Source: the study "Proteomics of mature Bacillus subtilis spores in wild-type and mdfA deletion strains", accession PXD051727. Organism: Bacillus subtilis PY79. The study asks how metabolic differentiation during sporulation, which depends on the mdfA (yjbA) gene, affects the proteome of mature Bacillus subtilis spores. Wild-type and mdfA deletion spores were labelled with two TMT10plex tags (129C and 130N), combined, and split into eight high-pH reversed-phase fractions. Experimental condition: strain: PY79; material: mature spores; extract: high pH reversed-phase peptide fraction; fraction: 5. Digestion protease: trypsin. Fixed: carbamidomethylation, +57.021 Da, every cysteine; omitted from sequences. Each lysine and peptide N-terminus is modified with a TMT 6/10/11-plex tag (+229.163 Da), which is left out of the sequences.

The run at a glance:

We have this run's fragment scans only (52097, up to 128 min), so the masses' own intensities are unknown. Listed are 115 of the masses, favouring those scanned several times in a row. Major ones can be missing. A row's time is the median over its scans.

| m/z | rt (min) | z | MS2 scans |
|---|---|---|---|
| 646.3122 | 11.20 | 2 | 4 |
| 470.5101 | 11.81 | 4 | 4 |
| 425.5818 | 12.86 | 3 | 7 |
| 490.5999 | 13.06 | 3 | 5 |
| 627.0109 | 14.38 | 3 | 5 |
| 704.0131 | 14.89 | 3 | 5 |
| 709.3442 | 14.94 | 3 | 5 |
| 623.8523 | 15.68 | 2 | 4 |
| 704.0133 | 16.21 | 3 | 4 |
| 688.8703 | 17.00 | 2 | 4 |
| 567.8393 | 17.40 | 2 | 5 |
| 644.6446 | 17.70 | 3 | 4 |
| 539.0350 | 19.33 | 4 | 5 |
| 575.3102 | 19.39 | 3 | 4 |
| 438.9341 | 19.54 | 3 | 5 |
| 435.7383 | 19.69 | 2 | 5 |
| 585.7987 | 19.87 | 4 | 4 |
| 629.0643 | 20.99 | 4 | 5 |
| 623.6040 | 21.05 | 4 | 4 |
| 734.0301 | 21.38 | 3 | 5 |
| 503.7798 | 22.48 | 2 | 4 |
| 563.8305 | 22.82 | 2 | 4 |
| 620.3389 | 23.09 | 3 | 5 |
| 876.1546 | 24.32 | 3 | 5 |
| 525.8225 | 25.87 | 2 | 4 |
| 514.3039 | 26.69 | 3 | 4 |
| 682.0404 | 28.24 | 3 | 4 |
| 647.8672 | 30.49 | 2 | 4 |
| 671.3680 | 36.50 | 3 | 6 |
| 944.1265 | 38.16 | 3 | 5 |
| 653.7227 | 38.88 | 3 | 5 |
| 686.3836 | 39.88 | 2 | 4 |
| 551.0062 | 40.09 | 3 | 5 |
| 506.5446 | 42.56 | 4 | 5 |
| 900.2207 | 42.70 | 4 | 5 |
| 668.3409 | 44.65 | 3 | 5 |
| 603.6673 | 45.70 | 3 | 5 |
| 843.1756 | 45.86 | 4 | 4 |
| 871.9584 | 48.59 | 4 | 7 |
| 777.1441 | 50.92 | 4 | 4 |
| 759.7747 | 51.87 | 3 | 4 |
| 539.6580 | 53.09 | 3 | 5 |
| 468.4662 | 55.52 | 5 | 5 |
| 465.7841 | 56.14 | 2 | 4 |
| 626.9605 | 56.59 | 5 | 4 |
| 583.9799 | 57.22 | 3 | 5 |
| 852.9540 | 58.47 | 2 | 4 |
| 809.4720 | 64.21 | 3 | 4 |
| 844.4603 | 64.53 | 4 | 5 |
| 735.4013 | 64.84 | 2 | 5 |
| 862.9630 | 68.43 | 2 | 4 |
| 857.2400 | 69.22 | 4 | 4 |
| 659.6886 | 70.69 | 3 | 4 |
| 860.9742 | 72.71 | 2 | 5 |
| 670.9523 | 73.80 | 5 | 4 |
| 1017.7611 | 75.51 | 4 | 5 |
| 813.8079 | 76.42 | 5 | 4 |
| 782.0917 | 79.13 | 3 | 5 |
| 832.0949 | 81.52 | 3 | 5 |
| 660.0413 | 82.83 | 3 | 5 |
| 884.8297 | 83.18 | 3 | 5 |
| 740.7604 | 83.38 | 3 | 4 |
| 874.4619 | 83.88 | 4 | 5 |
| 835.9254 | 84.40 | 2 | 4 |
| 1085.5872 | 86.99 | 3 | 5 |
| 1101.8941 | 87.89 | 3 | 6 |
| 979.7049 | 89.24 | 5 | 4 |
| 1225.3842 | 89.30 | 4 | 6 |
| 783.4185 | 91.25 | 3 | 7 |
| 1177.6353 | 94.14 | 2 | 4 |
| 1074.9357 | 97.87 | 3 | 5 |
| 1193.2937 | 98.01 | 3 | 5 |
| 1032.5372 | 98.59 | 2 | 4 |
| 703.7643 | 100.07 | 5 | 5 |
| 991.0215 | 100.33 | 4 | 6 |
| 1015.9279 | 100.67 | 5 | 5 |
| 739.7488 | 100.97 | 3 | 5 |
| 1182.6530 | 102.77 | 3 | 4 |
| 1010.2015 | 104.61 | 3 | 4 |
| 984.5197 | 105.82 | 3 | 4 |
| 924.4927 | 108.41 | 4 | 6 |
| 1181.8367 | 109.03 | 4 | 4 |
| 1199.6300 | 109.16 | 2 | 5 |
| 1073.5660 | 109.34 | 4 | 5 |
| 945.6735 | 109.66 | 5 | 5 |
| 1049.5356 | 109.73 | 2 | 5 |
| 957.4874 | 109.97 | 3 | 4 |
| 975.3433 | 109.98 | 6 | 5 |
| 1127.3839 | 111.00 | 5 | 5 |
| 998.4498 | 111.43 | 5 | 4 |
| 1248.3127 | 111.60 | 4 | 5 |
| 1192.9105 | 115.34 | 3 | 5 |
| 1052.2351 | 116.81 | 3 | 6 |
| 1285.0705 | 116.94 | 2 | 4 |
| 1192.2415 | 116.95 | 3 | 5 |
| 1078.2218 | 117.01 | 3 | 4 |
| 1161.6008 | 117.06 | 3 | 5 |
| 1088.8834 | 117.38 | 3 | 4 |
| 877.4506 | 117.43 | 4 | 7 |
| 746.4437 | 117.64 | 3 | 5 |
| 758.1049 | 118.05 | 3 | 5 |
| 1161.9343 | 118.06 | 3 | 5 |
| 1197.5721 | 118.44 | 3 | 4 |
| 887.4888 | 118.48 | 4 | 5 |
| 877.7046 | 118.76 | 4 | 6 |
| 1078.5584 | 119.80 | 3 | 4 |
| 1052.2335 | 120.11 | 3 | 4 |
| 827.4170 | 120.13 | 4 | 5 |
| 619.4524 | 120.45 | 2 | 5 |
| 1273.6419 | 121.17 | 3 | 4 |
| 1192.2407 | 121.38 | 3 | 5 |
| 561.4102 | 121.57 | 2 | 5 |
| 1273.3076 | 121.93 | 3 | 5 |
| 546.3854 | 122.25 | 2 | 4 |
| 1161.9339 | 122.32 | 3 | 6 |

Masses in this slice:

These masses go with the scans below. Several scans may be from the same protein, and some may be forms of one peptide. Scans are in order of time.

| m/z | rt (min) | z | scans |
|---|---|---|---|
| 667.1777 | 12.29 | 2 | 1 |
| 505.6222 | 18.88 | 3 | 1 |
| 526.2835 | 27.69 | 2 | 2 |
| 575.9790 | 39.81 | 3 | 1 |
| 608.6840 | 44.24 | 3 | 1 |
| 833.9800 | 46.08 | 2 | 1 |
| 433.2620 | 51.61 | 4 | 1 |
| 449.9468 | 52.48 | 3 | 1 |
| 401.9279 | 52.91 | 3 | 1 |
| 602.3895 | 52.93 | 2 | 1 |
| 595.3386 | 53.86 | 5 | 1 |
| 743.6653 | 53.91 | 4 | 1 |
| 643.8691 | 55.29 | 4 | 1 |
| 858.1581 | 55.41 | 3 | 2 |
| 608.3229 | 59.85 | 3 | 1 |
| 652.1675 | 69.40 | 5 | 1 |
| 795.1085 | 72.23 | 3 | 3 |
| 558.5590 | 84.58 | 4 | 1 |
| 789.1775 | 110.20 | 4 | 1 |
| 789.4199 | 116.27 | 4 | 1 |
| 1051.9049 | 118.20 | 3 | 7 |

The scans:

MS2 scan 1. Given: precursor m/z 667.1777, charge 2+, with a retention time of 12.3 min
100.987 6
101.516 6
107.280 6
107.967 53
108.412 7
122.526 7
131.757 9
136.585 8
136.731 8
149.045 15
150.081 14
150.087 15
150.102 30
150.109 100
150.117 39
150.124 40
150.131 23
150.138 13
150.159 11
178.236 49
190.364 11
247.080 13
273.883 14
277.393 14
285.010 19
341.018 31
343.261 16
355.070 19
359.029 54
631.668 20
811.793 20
Peptide call: no peptide assigned

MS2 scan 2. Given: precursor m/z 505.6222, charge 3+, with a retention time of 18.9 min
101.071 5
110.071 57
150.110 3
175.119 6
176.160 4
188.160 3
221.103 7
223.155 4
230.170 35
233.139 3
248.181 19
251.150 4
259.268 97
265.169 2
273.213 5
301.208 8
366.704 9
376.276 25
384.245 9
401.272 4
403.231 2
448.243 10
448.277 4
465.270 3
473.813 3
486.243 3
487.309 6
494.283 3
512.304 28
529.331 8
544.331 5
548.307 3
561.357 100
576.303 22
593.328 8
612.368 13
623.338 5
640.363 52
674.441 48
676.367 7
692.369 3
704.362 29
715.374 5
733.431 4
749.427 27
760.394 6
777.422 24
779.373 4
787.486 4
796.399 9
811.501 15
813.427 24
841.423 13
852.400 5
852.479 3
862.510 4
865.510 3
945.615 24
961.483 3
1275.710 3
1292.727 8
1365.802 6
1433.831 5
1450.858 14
Peptide call: AM[+15.9949]QQHLGQK
Estimated probability: 99%
Source protein: Exodeoxyribonuclease 7 large subunit (xseA, P54521)
Peak assignments:
* 376.276 = y1
* 561.357 = y3
* 674.441 = y4
* 811.501 = y5
* 301.208 = b1
* 448.243 = b2
* 576.303 = b3
* 704.362 = b4
* 841.423 = b5
* 487.309 = y2-NH3
* 544.331 = y3-NH3
* 384.245 = b2-CH4SO
* 512.304 = b3-CH4SO
* 640.363 = b4-CH4SO
* 777.422 = b5-CH4SO
* 273.213 = a1
* 548.307 = a3
* 676.367 = a4
* 813.427 = a5
* 101.071 = immonium Q
* 110.071 = immonium H
* 230.170 = tag ion

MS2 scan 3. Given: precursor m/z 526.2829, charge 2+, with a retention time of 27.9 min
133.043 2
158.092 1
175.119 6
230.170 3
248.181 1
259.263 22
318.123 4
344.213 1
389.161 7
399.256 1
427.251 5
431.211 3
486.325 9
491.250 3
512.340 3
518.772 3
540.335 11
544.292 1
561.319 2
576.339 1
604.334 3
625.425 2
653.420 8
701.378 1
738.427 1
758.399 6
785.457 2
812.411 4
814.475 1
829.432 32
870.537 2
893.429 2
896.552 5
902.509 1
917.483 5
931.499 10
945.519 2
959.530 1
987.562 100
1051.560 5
Peptide call: GGM[+15.9949]ILCR
Estimated probability: 90%
Source protein: Serine hydroxymethyltransferase (glyA, P39148)
Peak assignments:
* 175.119 = y1
* 561.319 = y4
* 344.213 = b2
* 491.250 = b3
* 604.334 = b4
* 158.092 = y1-NH3
* 318.123 = y2-NH3
* 431.211 = y3-NH3
* 544.292 = y4-NH3
* 701.378 = y6-CH4SO
* 427.251 = b3-CH4SO
* 540.335 = b4-CH4SO
* 653.420 = b5-CH4SO
* 576.339 = a4
* 1051.560 = prec
* 133.043 = immonium C(cam)
* 230.170 = tag ion

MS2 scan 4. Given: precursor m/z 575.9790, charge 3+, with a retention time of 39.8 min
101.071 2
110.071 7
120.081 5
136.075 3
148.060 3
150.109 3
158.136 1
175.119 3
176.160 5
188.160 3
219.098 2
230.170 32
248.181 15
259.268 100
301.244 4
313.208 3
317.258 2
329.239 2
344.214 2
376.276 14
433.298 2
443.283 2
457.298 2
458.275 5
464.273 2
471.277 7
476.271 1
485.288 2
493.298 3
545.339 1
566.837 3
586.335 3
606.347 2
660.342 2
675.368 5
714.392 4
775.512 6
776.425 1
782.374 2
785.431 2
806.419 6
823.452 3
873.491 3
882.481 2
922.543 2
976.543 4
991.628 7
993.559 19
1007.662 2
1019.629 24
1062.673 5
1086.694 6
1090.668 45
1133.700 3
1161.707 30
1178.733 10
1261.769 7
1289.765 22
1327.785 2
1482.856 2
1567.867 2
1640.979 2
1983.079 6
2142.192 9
Peptide call: unassigned

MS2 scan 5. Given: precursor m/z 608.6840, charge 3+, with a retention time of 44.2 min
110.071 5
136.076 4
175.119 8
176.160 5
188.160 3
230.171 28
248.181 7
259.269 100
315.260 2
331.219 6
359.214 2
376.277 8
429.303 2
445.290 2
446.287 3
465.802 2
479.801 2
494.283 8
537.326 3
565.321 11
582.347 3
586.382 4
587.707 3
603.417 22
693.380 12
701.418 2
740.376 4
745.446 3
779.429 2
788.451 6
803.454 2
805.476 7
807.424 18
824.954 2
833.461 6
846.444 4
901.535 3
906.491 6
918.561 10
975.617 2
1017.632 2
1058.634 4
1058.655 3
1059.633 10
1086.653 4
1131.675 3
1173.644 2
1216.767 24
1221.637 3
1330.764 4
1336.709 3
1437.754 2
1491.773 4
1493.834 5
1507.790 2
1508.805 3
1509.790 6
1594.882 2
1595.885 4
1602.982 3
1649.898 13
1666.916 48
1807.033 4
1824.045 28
Peptide call: TYAQNVISN[+0.9840]AKR
Estimated probability: 99%
Source protein: Serine hydroxymethyltransferase (glyA, P39148)
Peak assignments:
* 175.119 = y1
* 603.417 = y3
* 805.476 = y5
* 918.561 = y6
* 1017.632 = y7
* 1131.675 = y8
* 1330.764 = y10
* 1493.834 = y11
* 331.219 = b1
* 494.283 = b2
* 565.321 = b3
* 693.380 = b4
* 807.424 = b5
* 906.491 = b6
* 1221.637 = b9
* 701.418 = y4-NH3
* 788.451 = y5-NH3
* 901.535 = y6-NH3
* 537.326 = a3
* 779.429 = a5
* 1824.045 = prec
* 136.076 = immonium Y
* 230.171 = tag ion

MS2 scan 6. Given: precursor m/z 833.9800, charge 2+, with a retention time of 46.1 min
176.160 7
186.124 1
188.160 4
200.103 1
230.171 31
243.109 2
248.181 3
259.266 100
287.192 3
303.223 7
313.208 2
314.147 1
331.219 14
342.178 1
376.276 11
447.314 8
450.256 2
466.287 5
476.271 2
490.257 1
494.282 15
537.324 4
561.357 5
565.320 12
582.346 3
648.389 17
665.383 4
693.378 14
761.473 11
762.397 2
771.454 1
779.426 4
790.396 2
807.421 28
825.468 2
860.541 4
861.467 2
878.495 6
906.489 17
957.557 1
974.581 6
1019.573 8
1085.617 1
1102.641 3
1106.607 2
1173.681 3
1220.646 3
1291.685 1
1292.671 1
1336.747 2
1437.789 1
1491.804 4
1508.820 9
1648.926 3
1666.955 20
Compared with scan 5, the neutral mass is about 157.08 Da lighter. Shared peaks include scan 5's b1, b2, b3, b4, b5 and b6. Moved by the same mass: scan 5's y5 to 648.389 (y4 here), y6 to 761.473 (y5 here), y7 to 860.541 (y6 here), y8 to 974.581 (y7 here), y10 to 1173.681 (y9 here).
Peptide call: TYAQNVISNAK
Estimated probability: 99%
Source protein: Serine hydroxymethyltransferase (glyA, P39148)
Peak assignments:
* 376.276 = y1
* 447.314 = y2
* 561.357 = y3
* 648.389 = y4
* 761.473 = y5
* 860.541 = y6
* 974.581 = y7
* 1102.641 = y8
* 1173.681 = y9
* 1336.747 = y10
* 331.219 = b1
* 494.282 = b2
* 565.320 = b3
* 693.378 = b4
* 807.421 = b5
* 906.489 = b6
* 1019.573 = b7
* 1106.607 = b8
* 1220.646 = b9
* 1291.685 = b10
* 957.557 = y7-NH3
* 1085.617 = y8-NH3
* 476.271 = b2-H2O
* 790.396 = b5-NH3
* 303.223 = a1
* 466.287 = a2
* 537.324 = a3
* 665.383 = a4
* 779.426 = a5
* 878.495 = a6
* 825.468 = prec-NH3 2+
* 1666.955 = prec
* 200.103 = AQ internal
* 243.109 = QN internal
* 314.147 = AQN internal
* 342.178 = QNV internal
* 230.171 = tag ion

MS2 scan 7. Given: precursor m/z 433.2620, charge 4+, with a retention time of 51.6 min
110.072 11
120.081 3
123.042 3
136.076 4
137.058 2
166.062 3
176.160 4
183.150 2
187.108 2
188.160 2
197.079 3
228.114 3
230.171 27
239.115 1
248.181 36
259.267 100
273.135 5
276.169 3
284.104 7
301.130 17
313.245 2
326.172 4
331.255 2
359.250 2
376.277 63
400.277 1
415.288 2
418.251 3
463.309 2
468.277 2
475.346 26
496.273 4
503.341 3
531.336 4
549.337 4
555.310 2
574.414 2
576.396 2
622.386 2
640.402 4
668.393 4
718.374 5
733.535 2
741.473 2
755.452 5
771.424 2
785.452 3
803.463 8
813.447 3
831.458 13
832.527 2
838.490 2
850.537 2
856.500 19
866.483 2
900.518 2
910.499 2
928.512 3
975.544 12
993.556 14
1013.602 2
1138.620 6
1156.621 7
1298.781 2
Peptide call: YHTSLPLDVVK
Estimated probability: 99%
Source protein: 5-amino-6-(5-phospho-D-ribitylamino)uracil phosphatase YitU (yitU, P70947)
Peak assignments:
* 376.277 = y1
* 475.346 = y2
* 574.414 = y3
* 718.374 = b4
* 831.458 = b5
* 928.512 = b6
* 1156.621 = b8
* 359.250 = y1-NH3
* 813.447 = b5-H2O
* 910.499 = b6-H2O
* 1138.620 = b8-H2O
* 803.463 = a5
* 900.518 = a6
* 326.172 = PLD internal
* 110.072 = immonium H
* 136.076 = immonium Y
* 230.171 = tag ion

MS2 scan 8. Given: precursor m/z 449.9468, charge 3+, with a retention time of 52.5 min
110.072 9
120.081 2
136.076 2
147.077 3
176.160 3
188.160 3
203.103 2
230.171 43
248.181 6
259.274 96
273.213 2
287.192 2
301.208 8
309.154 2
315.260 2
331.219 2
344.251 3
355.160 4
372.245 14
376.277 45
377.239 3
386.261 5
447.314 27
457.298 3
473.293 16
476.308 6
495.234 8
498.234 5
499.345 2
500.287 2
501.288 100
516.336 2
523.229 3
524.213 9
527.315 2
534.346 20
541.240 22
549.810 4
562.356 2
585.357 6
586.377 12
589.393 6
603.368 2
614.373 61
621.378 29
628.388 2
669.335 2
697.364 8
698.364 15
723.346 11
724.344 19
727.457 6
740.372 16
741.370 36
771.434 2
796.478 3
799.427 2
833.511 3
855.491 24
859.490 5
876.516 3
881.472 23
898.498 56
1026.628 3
Peptide call: AAELLSSAK
Estimated probability: 99%
Source protein: Isochorismate synthase DhbC (dhbC, P45744)
Peak assignments:
* 376.277 = y1
* 447.314 = y2
* 534.346 = y3
* 621.378 = y4
* 301.208 = b1
* 372.245 = b2
* 501.288 = b3
* 614.373 = b4
* 727.457 = b5
* 516.336 = y3-H2O
* 603.368 = y4-H2O
* 796.478 = b6-H2O
* 273.213 = a1
* 344.251 = a2
* 473.293 = a3
* 586.377 = a4
* 230.171 = tag ion

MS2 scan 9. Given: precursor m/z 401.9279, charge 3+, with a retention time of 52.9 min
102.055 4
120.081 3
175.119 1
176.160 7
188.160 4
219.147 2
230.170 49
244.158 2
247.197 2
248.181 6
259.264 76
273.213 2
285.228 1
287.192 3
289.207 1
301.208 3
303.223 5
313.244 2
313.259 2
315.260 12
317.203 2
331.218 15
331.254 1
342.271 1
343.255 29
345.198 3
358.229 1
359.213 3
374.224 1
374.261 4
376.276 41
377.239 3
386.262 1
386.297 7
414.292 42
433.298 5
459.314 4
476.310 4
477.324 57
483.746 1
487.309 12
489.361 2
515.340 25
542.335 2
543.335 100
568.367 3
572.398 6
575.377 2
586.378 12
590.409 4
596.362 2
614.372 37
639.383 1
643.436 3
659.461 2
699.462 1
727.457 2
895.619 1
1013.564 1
Peptide call: LAEALTK
Estimated probability: 99%
Source protein: Serine hydroxymethyltransferase (glyA, P39148) (or a close relative)
Peak assignments:
* 376.276 = y1
* 477.324 = y2
* 590.409 = y3
* 343.255 = b1
* 414.292 = b2
* 543.335 = b3
* 614.372 = b4
* 727.457 = b5
* 459.314 = y2-H2O
* 572.398 = y3-H2O
* 287.192 = y3-NH3 2+
* 643.436 = y4-H2O
* 596.362 = b4-H2O
* 315.260 = a1
* 386.297 = a2
* 515.340 = a3
* 586.378 = a4
* 699.462 = a5
* 102.055 = immonium E
* 230.170 = tag ion

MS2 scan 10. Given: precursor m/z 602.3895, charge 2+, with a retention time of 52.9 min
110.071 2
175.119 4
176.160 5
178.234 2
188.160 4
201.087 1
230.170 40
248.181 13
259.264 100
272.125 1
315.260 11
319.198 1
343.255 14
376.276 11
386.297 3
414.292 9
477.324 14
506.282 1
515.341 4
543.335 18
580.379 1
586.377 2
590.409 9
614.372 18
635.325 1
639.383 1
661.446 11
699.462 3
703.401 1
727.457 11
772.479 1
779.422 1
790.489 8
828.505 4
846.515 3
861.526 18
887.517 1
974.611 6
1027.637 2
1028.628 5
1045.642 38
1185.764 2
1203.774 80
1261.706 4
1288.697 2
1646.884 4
Same neutral mass as scan 9, in a different charge state and at about the same time. The peaks in common include that scan's b1, b2, b3, b4, b5, y1, y2 and y3.
Peptide call: LAEALTK
Estimated probability: 99%
Source protein: Serine hydroxymethyltransferase (glyA, P39148) (or a close relative)
Peak assignments:
* 376.276 = y1
* 477.324 = y2
* 590.409 = y3
* 661.446 = y4
* 790.489 = y5
* 861.526 = y6
* 343.255 = b1
* 414.292 = b2
* 543.335 = b3
* 614.372 = b4
* 727.457 = b5
* 828.505 = b6
* 772.479 = y5-H2O
* 315.260 = a1
* 386.297 = a2
* 515.341 = a3
* 586.377 = a4
* 699.462 = a5
* 1203.774 = prec
* 272.125 = AEA internal
* 230.170 = tag ion

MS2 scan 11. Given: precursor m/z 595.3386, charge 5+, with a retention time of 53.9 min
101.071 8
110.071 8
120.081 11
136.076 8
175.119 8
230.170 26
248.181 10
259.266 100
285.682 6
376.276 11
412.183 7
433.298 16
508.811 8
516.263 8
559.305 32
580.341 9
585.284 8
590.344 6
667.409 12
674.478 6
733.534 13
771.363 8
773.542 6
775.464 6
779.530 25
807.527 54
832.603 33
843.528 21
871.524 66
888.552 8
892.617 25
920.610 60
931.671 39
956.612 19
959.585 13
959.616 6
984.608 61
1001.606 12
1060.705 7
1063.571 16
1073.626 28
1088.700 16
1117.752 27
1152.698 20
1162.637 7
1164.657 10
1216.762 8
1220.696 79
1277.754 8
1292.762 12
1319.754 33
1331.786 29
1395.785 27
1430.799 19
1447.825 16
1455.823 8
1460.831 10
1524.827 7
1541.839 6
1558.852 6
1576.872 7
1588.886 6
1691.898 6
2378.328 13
Peptide call: M[+15.9949]KHLPAQDEQVFNAIKNER with an M+1 precursor
Estimated probability: 90%
Source protein: Serine hydroxymethyltransferase (glyA, P39148)
Peak assignments:
* 175.119 = y1
* 775.464 = y4
* 888.552 = y5
* 959.585 = y6
* 1073.626 = y7
* 1220.696 = y8
* 1319.754 = y9
* 1447.825 = y10
* 1576.872 = y11
* 1691.898 = y12
* 871.524 = b3
* 984.608 = b4
* 1152.698 = b6
* 1395.785 = b8
* 1524.827 = b9
* 1430.799 = y10-NH3
* 1558.852 = y11-H2O
* 807.527 = b3-CH4SO
* 920.610 = b4-CH4SO
* 1088.700 = b6-CH4SO
* 1216.762 = b7-CH4SO
* 1331.786 = b8-CH4SO
* 1460.831 = b9-CH4SO
* 1588.886 = b10-CH4SO
* 843.528 = a3
* 956.612 = a4
* 412.183 = PAQD internal
* 101.071 = immonium Q
* 110.071 = immonium H
* 120.081 = immonium F
* 230.170 = tag ion

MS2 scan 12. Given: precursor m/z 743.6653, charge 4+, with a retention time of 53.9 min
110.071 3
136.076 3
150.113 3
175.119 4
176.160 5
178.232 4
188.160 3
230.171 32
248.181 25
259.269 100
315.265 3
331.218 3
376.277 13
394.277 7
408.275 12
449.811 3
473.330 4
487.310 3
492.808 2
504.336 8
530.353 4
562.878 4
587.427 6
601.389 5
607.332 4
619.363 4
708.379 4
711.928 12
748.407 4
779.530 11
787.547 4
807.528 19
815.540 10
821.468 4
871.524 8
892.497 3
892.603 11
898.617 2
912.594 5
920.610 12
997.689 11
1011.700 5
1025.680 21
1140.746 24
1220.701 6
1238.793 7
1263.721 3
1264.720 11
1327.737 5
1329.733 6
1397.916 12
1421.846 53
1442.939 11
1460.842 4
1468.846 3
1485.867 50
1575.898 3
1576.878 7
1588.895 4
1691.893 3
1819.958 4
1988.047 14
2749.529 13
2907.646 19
Peptide call: M[+15.9949]KHLPAQDEQVFNAIKNER
Estimated probability: 90%
Source protein: Serine hydroxymethyltransferase (glyA, P39148)
Peak assignments:
* 175.119 = y1
* 1220.701 = y8
* 1576.878 = y11
* 1691.893 = y12
* 1819.958 = y13
* 1988.047 = y15
* 871.524 = b3
* 492.808 = b4 2+
* 807.528 = b3-CH4SO
* 920.610 = b4-CH4SO
* 1263.721 = b7-NH3
* 1588.895 = b10-CH4SO
* 110.071 = immonium H
* 230.171 = tag ion

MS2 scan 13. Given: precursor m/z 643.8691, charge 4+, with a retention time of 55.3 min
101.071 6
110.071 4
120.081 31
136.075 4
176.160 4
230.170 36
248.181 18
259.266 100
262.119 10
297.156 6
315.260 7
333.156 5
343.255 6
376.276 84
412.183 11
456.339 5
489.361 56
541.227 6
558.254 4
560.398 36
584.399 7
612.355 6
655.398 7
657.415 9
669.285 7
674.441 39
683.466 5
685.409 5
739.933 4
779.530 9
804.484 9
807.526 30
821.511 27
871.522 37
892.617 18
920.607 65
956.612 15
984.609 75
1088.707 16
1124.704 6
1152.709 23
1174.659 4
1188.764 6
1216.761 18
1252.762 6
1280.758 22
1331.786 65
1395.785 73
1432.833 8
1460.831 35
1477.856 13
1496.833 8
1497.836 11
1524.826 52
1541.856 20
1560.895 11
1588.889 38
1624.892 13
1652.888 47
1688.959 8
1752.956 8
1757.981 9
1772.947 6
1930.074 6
Peptide call: M[+15.9949]KHLPAQDEQVFNAIK
Estimated probability: 99%
Source protein: Serine hydroxymethyltransferase (glyA, P39148)
Peak assignments:
* 376.276 = y1
* 489.361 = y2
* 560.398 = y3
* 674.441 = y4
* 821.511 = y5
* 871.522 = b3
* 984.609 = b4
* 1152.709 = b6
* 1280.758 = b7
* 1395.785 = b8
* 1524.826 = b9
* 1652.888 = b10
* 657.415 = y4-NH3
* 804.484 = y5-NH3
* 807.526 = b3-CH4SO
* 920.607 = b4-CH4SO
* 1088.707 = b6-CH4SO
* 1216.761 = b7-CH4SO
* 1331.786 = b8-CH4SO
* 1460.831 = b9-CH4SO
* 1588.889 = b10-CH4SO
* 956.612 = a4
* 1124.704 = a6
* 1252.762 = a7
* 1496.833 = a9
* 1624.892 = a10
* 262.119 = FN internal
* 297.156 = PAQ internal
* 333.156 = FNA internal
* 412.183 = PAQD internal
* 541.227 = PAQDE internal
* 669.285 = PAQDEQ internal
* 101.071 = immonium Q
* 110.071 = immonium H
* 120.081 = immonium F
* 230.170 = tag ion
* 1497.836 = a9 isotope

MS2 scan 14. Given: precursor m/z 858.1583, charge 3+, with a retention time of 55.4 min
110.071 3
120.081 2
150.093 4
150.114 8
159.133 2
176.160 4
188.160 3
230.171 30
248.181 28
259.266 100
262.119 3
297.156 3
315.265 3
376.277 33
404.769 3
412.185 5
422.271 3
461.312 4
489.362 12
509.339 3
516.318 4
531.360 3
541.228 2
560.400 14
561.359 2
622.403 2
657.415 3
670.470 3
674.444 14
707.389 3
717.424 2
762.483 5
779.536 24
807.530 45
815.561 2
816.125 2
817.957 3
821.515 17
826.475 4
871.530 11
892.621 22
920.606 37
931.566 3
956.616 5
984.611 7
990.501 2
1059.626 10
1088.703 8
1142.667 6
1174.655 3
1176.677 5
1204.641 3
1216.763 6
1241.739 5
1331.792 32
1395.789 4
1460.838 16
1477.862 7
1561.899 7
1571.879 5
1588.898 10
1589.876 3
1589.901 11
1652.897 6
The same neutral mass as scan 13, in a different charge state and at about the same time. Recurring here: scan 13's b4, b8, b10, y1, y2, y3, y4 and y5.
Peptide call: M[+15.9949]KHLPAQDEQVFNAIK
Estimated probability: 99%
Source protein: Serine hydroxymethyltransferase (glyA, P39148)
Peak assignments:
* 376.277 = y1
* 489.362 = y2
* 560.400 = y3
* 674.444 = y4
* 821.515 = y5
* 871.530 = b3
* 984.611 = b4
* 1395.789 = b8
* 1652.897 = b10
* 657.415 = y4-NH3
* 670.470 = b2-CH4SO
* 807.530 = b3-CH4SO
* 1088.703 = b6-CH4SO
* 1216.763 = b7-CH4SO
* 1331.792 = b8-CH4SO
* 1460.838 = b9-CH4SO
* 1588.898 = b10-CH4SO
* 956.616 = a4
* 297.156 = PAQ internal
* 412.185 = PAQD internal
* 541.228 = PAQDE internal
* 110.071 = immonium H
* 120.081 = immonium F
* 230.171 = tag ion
* 1589.901 = b10-CH4SO isotope

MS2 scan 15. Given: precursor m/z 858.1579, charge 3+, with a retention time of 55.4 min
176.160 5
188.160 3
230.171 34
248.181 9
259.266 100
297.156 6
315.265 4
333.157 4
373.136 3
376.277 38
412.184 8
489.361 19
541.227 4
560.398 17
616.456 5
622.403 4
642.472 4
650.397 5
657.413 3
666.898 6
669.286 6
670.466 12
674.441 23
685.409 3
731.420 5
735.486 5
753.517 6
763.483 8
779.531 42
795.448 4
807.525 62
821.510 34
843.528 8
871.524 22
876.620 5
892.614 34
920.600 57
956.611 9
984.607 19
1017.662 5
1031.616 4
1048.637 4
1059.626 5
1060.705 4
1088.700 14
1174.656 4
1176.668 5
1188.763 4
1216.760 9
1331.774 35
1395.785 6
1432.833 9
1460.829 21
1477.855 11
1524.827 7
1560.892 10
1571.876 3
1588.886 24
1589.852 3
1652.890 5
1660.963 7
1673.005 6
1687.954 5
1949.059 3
Same precursor as scan 14 and at about the same time. The peaks in common include that scan's b4, b8, b10, y1, y2, y3, y4 and y5.
Peptide call: M[+15.9949]KHLPAQDEQVFNAIK
Estimated probability: 99%
Source protein: Serine hydroxymethyltransferase (glyA, P39148)
Peak assignments:
* 376.277 = y1
* 489.361 = y2
* 560.398 = y3
* 674.441 = y4
* 821.510 = y5
* 1048.637 = y7
* 871.524 = b3
* 984.607 = b4
* 1395.785 = b8
* 1524.827 = b9
* 1652.890 = b10
* 657.413 = y4-NH3
* 1031.616 = y7-NH3
* 670.466 = b2-CH4SO
* 807.525 = b3-CH4SO
* 1017.662 = b5-CH4SO
* 1088.700 = b6-CH4SO
* 1216.760 = b7-CH4SO
* 1460.829 = b9-CH4SO
* 1588.886 = b10-CH4SO
* 1687.954 = b11-CH4SO
* 1949.059 = b13-CH4SO
* 843.528 = a3
* 956.611 = a4
* 297.156 = PAQ internal
* 333.157 = FNA internal
* 373.136 = QDE internal
* 412.184 = PAQD internal
* 541.227 = PAQDE internal
* 669.286 = PAQDEQ internal
* 230.171 = tag ion

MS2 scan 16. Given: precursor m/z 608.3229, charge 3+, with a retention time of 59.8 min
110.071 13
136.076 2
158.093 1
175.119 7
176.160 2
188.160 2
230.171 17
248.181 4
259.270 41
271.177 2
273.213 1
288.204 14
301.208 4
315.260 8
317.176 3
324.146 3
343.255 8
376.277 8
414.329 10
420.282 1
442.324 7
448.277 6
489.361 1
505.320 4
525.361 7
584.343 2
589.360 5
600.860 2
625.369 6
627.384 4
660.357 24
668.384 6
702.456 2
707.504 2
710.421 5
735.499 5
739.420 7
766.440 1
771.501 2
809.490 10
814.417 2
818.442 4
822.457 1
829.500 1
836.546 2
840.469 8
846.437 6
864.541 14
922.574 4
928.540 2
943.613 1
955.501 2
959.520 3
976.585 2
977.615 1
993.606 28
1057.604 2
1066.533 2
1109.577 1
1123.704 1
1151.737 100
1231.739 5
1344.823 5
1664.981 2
Peptide call: AFPDWHTAYEK
Estimated probability: 99%
Source protein: Putative acyl-CoA thioesterase YneP (yneP, Q45061)
Peak assignments:
* 376.277 = y1
* 505.320 = y2
* 668.384 = y3
* 739.420 = y4
* 840.469 = y5
* 301.208 = b1
* 448.277 = b2
* 660.357 = b4
* 846.437 = b5
* 822.457 = y5-H2O
* 959.520 = y6-H2O
* 1066.533 = b7-H2O
* 273.213 = a1
* 420.282 = a2
* 818.442 = a5
* 110.071 = immonium H
* 136.076 = immonium Y
* 230.171 = tag ion

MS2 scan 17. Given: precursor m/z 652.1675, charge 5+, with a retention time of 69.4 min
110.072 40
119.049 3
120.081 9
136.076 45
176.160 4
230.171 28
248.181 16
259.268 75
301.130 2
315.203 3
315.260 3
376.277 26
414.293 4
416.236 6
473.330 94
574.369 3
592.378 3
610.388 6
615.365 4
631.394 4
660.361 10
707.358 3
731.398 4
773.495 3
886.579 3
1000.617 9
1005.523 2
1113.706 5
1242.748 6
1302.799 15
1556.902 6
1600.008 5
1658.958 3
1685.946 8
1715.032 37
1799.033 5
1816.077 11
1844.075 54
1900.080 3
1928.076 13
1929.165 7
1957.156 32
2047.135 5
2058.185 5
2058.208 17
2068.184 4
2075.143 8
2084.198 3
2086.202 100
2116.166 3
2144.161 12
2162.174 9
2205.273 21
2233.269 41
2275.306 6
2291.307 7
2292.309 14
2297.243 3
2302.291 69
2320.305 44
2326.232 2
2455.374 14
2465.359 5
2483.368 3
Peptide call: ADKINLEKDEIEFSYYHPK with an M+1 precursor
Estimated probability: 99%
Source protein: Uncharacterized protein YpmS (ypmS, P54179)
Peak assignments:
* 376.277 = y1
* 473.330 = y2
* 610.388 = y3
* 416.236 = b2
* 773.495 = b3
* 886.579 = b4
* 1000.617 = b5
* 1113.706 = b6
* 1242.748 = b7
* 1600.008 = b8
* 1715.032 = b9
* 1844.075 = b10
* 615.365 = b10 3+
* 1957.156 = b11
* 2086.202 = b12
* 2233.269 = b13
* 2320.305 = b14
* 2483.368 = b15
* 592.378 = y3-H2O
* 2068.184 = b12-H2O
* 2302.291 = b14-H2O
* 2465.359 = b15-H2O
* 1816.077 = a10
* 1929.165 = a11
* 2058.208 = a12
* 2205.273 = a13
* 2292.309 = a14
* 2455.374 = a15
* 301.130 = YH internal
* 110.072 = immonium H
* 120.081 = immonium F
* 136.076 = immonium Y
* 230.171 = tag ion

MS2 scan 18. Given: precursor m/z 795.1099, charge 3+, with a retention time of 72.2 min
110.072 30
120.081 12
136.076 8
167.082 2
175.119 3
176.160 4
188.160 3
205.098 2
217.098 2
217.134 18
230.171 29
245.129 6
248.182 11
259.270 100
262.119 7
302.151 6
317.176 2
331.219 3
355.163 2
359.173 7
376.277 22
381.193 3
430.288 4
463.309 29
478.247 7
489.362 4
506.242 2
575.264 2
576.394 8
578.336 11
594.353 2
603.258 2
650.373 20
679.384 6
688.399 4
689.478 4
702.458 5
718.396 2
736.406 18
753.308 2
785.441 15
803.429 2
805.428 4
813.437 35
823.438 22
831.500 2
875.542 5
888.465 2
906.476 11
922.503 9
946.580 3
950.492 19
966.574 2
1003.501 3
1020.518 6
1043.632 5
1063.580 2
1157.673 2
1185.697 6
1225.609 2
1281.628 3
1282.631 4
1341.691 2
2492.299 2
Peptide call: TVYGYHIYNPAGELSIK
Estimated probability: 99%
Source protein: Putative acyl-CoA thioesterase YneP (yneP, Q45061)
Peak assignments:
* 376.277 = y1
* 489.362 = y2
* 576.394 = y3
* 689.478 = y4
* 875.542 = y6
* 946.580 = y7
* 1043.632 = y8
* 1157.673 = y9
* 331.219 = b1
* 430.288 = b2
* 650.373 = b4
* 813.437 = b5
* 950.492 = b6
* 1063.580 = b7
* 785.441 = a5
* 922.503 = a6
* 355.163 = PAGE internal
* 110.072 = immonium H
* 136.076 = immonium Y
* 230.171 = tag ion

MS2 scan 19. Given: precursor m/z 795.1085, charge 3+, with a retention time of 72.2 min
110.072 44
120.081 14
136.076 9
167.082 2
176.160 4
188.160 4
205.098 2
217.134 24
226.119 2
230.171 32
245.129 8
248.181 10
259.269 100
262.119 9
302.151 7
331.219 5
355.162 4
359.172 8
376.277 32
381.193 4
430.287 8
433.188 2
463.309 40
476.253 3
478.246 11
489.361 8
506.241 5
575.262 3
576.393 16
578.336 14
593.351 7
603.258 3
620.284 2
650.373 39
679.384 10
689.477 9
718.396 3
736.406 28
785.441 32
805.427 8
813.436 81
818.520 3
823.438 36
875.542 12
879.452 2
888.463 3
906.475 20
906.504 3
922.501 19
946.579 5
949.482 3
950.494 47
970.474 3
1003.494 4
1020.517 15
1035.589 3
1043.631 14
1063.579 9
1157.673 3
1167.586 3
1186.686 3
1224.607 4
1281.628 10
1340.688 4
Same precursor as scan 18 and at about the same time. Recurring here: that scan's y1, y2, y3, y4, y6, y7, y8 and y9.
Peptide call: TVYGYHIYNPAGELSIK
Estimated probability: 99%
Source protein: Putative acyl-CoA thioesterase YneP (yneP, Q45061)
Peak assignments:
* 376.277 = y1
* 489.361 = y2
* 576.393 = y3
* 689.477 = y4
* 818.520 = y5
* 875.542 = y6
* 946.579 = y7
* 1043.631 = y8
* 1157.673 = y9
* 331.219 = b1
* 430.287 = b2
* 593.351 = b3
* 650.373 = b4
* 813.436 = b5
* 950.494 = b6
* 1063.579 = b7
* 1340.688 = b9
* 785.441 = a5
* 922.501 = a6
* 1035.589 = a7
* 226.119 = PAG internal
* 355.162 = PAGE internal
* 110.072 = immonium H
* 136.076 = immonium Y
* 230.171 = tag ion

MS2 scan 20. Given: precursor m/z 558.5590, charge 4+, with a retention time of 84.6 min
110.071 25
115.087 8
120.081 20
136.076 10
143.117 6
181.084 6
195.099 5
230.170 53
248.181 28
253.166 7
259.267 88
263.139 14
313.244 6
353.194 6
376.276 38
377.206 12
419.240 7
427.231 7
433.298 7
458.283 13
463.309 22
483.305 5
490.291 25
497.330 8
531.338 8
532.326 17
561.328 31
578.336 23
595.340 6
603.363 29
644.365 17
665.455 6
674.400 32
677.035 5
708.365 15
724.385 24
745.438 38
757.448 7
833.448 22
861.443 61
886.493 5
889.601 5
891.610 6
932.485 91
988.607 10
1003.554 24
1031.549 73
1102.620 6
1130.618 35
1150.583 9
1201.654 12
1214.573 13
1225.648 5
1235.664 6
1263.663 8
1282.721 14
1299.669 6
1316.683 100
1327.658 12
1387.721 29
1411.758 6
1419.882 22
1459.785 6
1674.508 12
Peptide call: DLHEHAVVADAVAAALRPF
Estimated probability: 99%
Source protein: Isochorismate synthase DhbC (dhbC, P45744)
Peak assignments:
* 263.139 = y2
* 419.240 = y3
* 532.326 = y4
* 603.363 = y5
* 674.400 = y6
* 745.438 = y7
* 458.283 = b2
* 595.340 = b3
* 724.385 = b4
* 861.443 = b5
* 932.485 = b6
* 1031.549 = b7
* 1130.618 = b8
* 1201.654 = b9
* 1316.683 = b10
* 1387.721 = b11
* 1282.721 = y13-NH3
* 833.448 = a5
* 1003.554 = a7
* 1102.620 = a8
* 110.071 = immonium H
* 120.081 = immonium F
* 230.170 = tag ion

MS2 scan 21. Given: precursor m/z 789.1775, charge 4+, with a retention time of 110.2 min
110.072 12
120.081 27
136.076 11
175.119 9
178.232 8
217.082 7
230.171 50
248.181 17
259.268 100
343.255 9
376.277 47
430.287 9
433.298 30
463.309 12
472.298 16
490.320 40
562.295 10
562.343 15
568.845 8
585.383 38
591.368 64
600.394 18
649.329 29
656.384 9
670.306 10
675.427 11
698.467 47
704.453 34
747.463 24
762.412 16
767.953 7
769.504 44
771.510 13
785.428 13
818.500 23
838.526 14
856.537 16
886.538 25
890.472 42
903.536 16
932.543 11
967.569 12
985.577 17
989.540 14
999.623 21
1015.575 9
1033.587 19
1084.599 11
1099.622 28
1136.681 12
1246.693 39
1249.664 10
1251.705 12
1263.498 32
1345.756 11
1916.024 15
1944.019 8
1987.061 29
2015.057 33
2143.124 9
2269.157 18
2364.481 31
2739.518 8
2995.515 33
Peptide call: IELIASENFVSEAVM[+15.9949]EAQGSVLTNK
Estimated probability: 99%
Source protein: Serine hydroxymethyltransferase (glyA, P39148)
Peak assignments:
* 376.277 = y1
* 490.320 = y2
* 591.368 = y3
* 704.453 = y4
* 343.255 = b1
* 472.298 = b2
* 585.383 = b3
* 698.467 = b4
* 769.504 = b5
* 856.537 = b6
* 985.577 = b7
* 1099.622 = b8
* 1246.693 = b9
* 1345.756 = b10
* 838.526 = b6-H2O
* 967.569 = b7-H2O
* 1944.019 = b16-CH4SO
* 2015.057 = b17-CH4SO
* 2143.124 = b18-CH4SO
* 120.081 = immonium F
* 230.171 = tag ion

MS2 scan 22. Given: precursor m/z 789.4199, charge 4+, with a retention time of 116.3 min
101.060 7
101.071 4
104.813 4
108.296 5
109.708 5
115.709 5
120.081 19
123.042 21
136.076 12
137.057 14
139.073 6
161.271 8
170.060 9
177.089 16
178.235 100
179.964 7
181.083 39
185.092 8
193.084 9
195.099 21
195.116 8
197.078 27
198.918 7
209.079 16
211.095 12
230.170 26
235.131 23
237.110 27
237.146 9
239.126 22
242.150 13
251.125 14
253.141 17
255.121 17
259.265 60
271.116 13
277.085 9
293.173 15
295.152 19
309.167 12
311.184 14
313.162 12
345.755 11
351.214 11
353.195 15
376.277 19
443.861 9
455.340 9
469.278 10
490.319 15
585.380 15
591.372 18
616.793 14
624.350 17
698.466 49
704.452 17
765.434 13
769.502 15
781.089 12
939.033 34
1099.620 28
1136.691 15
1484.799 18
Peptide call: IELIASENFVSEAVM[+15.9949]EAQ[+0.9840]GSVLTNK
Estimated probability: 45%
Lower-ranked matches: IELIASENFVSEAVM[+15.9949]EAQGSVLTNK with an M+1 precursor (25%); IELIASEN[+0.9840]FVSEAVM[+15.9949]EAQGSVLTNK (15%)
A deamidated peptide is hard to tell from a heavier isotope of the unmodified one.
Source protein: Serine hydroxymethyltransferase (glyA, P39148)
Peak assignments under the best match:
* 376.277 = y1
* 490.319 = y2
* 591.372 = y3
* 704.452 = y4
* 585.380 = b3
* 698.466 = b4
* 769.502 = b5
* 1099.620 = b8
* 120.081 = immonium F
* 230.170 = tag ion

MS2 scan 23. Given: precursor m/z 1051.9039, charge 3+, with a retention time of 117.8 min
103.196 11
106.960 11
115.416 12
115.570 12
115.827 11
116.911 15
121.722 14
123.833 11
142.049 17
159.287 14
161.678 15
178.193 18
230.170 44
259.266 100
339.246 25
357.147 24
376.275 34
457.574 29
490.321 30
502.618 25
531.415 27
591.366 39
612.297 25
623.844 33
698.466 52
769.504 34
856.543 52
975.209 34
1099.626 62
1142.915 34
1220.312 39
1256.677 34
Same neutral mass as scan 21, in a different charge state, but 8 min later. Recurring here: that scan's b4, b5, b6, b8, y1, y2 and y3.
Peptide call: IELIASENFVSEAVM[+15.9949]EAQGSVLTNK
Estimated probability: 90%
Source protein: Serine hydroxymethyltransferase (glyA, P39148)
Peak assignments:
* 376.275 = y1
* 490.321 = y2
* 591.366 = y3
* 698.466 = b4
* 769.504 = b5
* 856.543 = b6
* 1099.626 = b8
* 230.170 = tag ion

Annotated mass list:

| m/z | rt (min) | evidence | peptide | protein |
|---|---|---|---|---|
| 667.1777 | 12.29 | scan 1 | no label | - |
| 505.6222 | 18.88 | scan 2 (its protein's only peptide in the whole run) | AM[+15.9949]QQHLGQK | xseA (rests on one peptide) |
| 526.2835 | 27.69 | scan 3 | GGM[+15.9949]ILCR | glyA |
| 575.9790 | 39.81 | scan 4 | no label | - |
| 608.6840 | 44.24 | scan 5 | TYAQNVISN[+0.9840]AKR | glyA |
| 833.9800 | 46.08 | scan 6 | TYAQNVISNAK | glyA |
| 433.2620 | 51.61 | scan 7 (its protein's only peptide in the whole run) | YHTSLPLDVVK | yitU (rests on one peptide) |
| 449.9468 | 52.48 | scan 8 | AAELLSSAK | dhbC |
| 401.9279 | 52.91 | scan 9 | LAEALTK | glyA (or a close relative) |
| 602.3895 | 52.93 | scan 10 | LAEALTK | glyA (or a close relative) |
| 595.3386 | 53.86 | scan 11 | M[+15.9949]KHLPAQDEQVFNAIKNER with an M+1 precursor | glyA |
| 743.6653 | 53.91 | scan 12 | M[+15.9949]KHLPAQDEQVFNAIKNER | glyA |
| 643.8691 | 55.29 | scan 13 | M[+15.9949]KHLPAQDEQVFNAIK | glyA |
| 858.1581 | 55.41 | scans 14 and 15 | M[+15.9949]KHLPAQDEQVFNAIK | glyA |
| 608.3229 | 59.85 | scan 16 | AFPDWHTAYEK | yneP |
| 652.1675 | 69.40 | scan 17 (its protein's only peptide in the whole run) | ADKINLEKDEIEFSYYHPK with an M+1 precursor | ypmS (rests on one peptide) |
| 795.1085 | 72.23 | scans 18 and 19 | TVYGYHIYNPAGELSIK | yneP |
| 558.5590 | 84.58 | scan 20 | DLHEHAVVADAVAAALRPF | dhbC |
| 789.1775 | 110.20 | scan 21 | IELIASENFVSEAVM[+15.9949]EAQGSVLTNK | glyA |
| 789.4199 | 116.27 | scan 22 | IELIASENFVSEAVM[+15.9949]EAQ[+0.9840]GSVLTNK (uncertain) | glyA |
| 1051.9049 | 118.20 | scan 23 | IELIASENFVSEAVM[+15.9949]EAQGSVLTNK | glyA |

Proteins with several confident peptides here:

- Scans 3, 5, 6, 9, 10, 11, 12, 13, 14, 15, 21, 22 and 23: 7 peptides of Serine hydroxymethyltransferase (glyA, P39148). These scans cover residues 1-19, 26-50, 233-239 and 280-298 of its 415 residues. 1 of the peptides could also come from a close relative.
- Scans 8 and 20: 2 peptides of Isochorismate synthase DhbC (dhbC, P45744). These scans cover residues 233-260 of its 398 residues.
- Scans 16, 18 and 19: 2 peptides of Putative acyl-CoA thioesterase YneP (yneP, Q45061). These scans cover residues 88-104 and 125-135 of its 138 residues.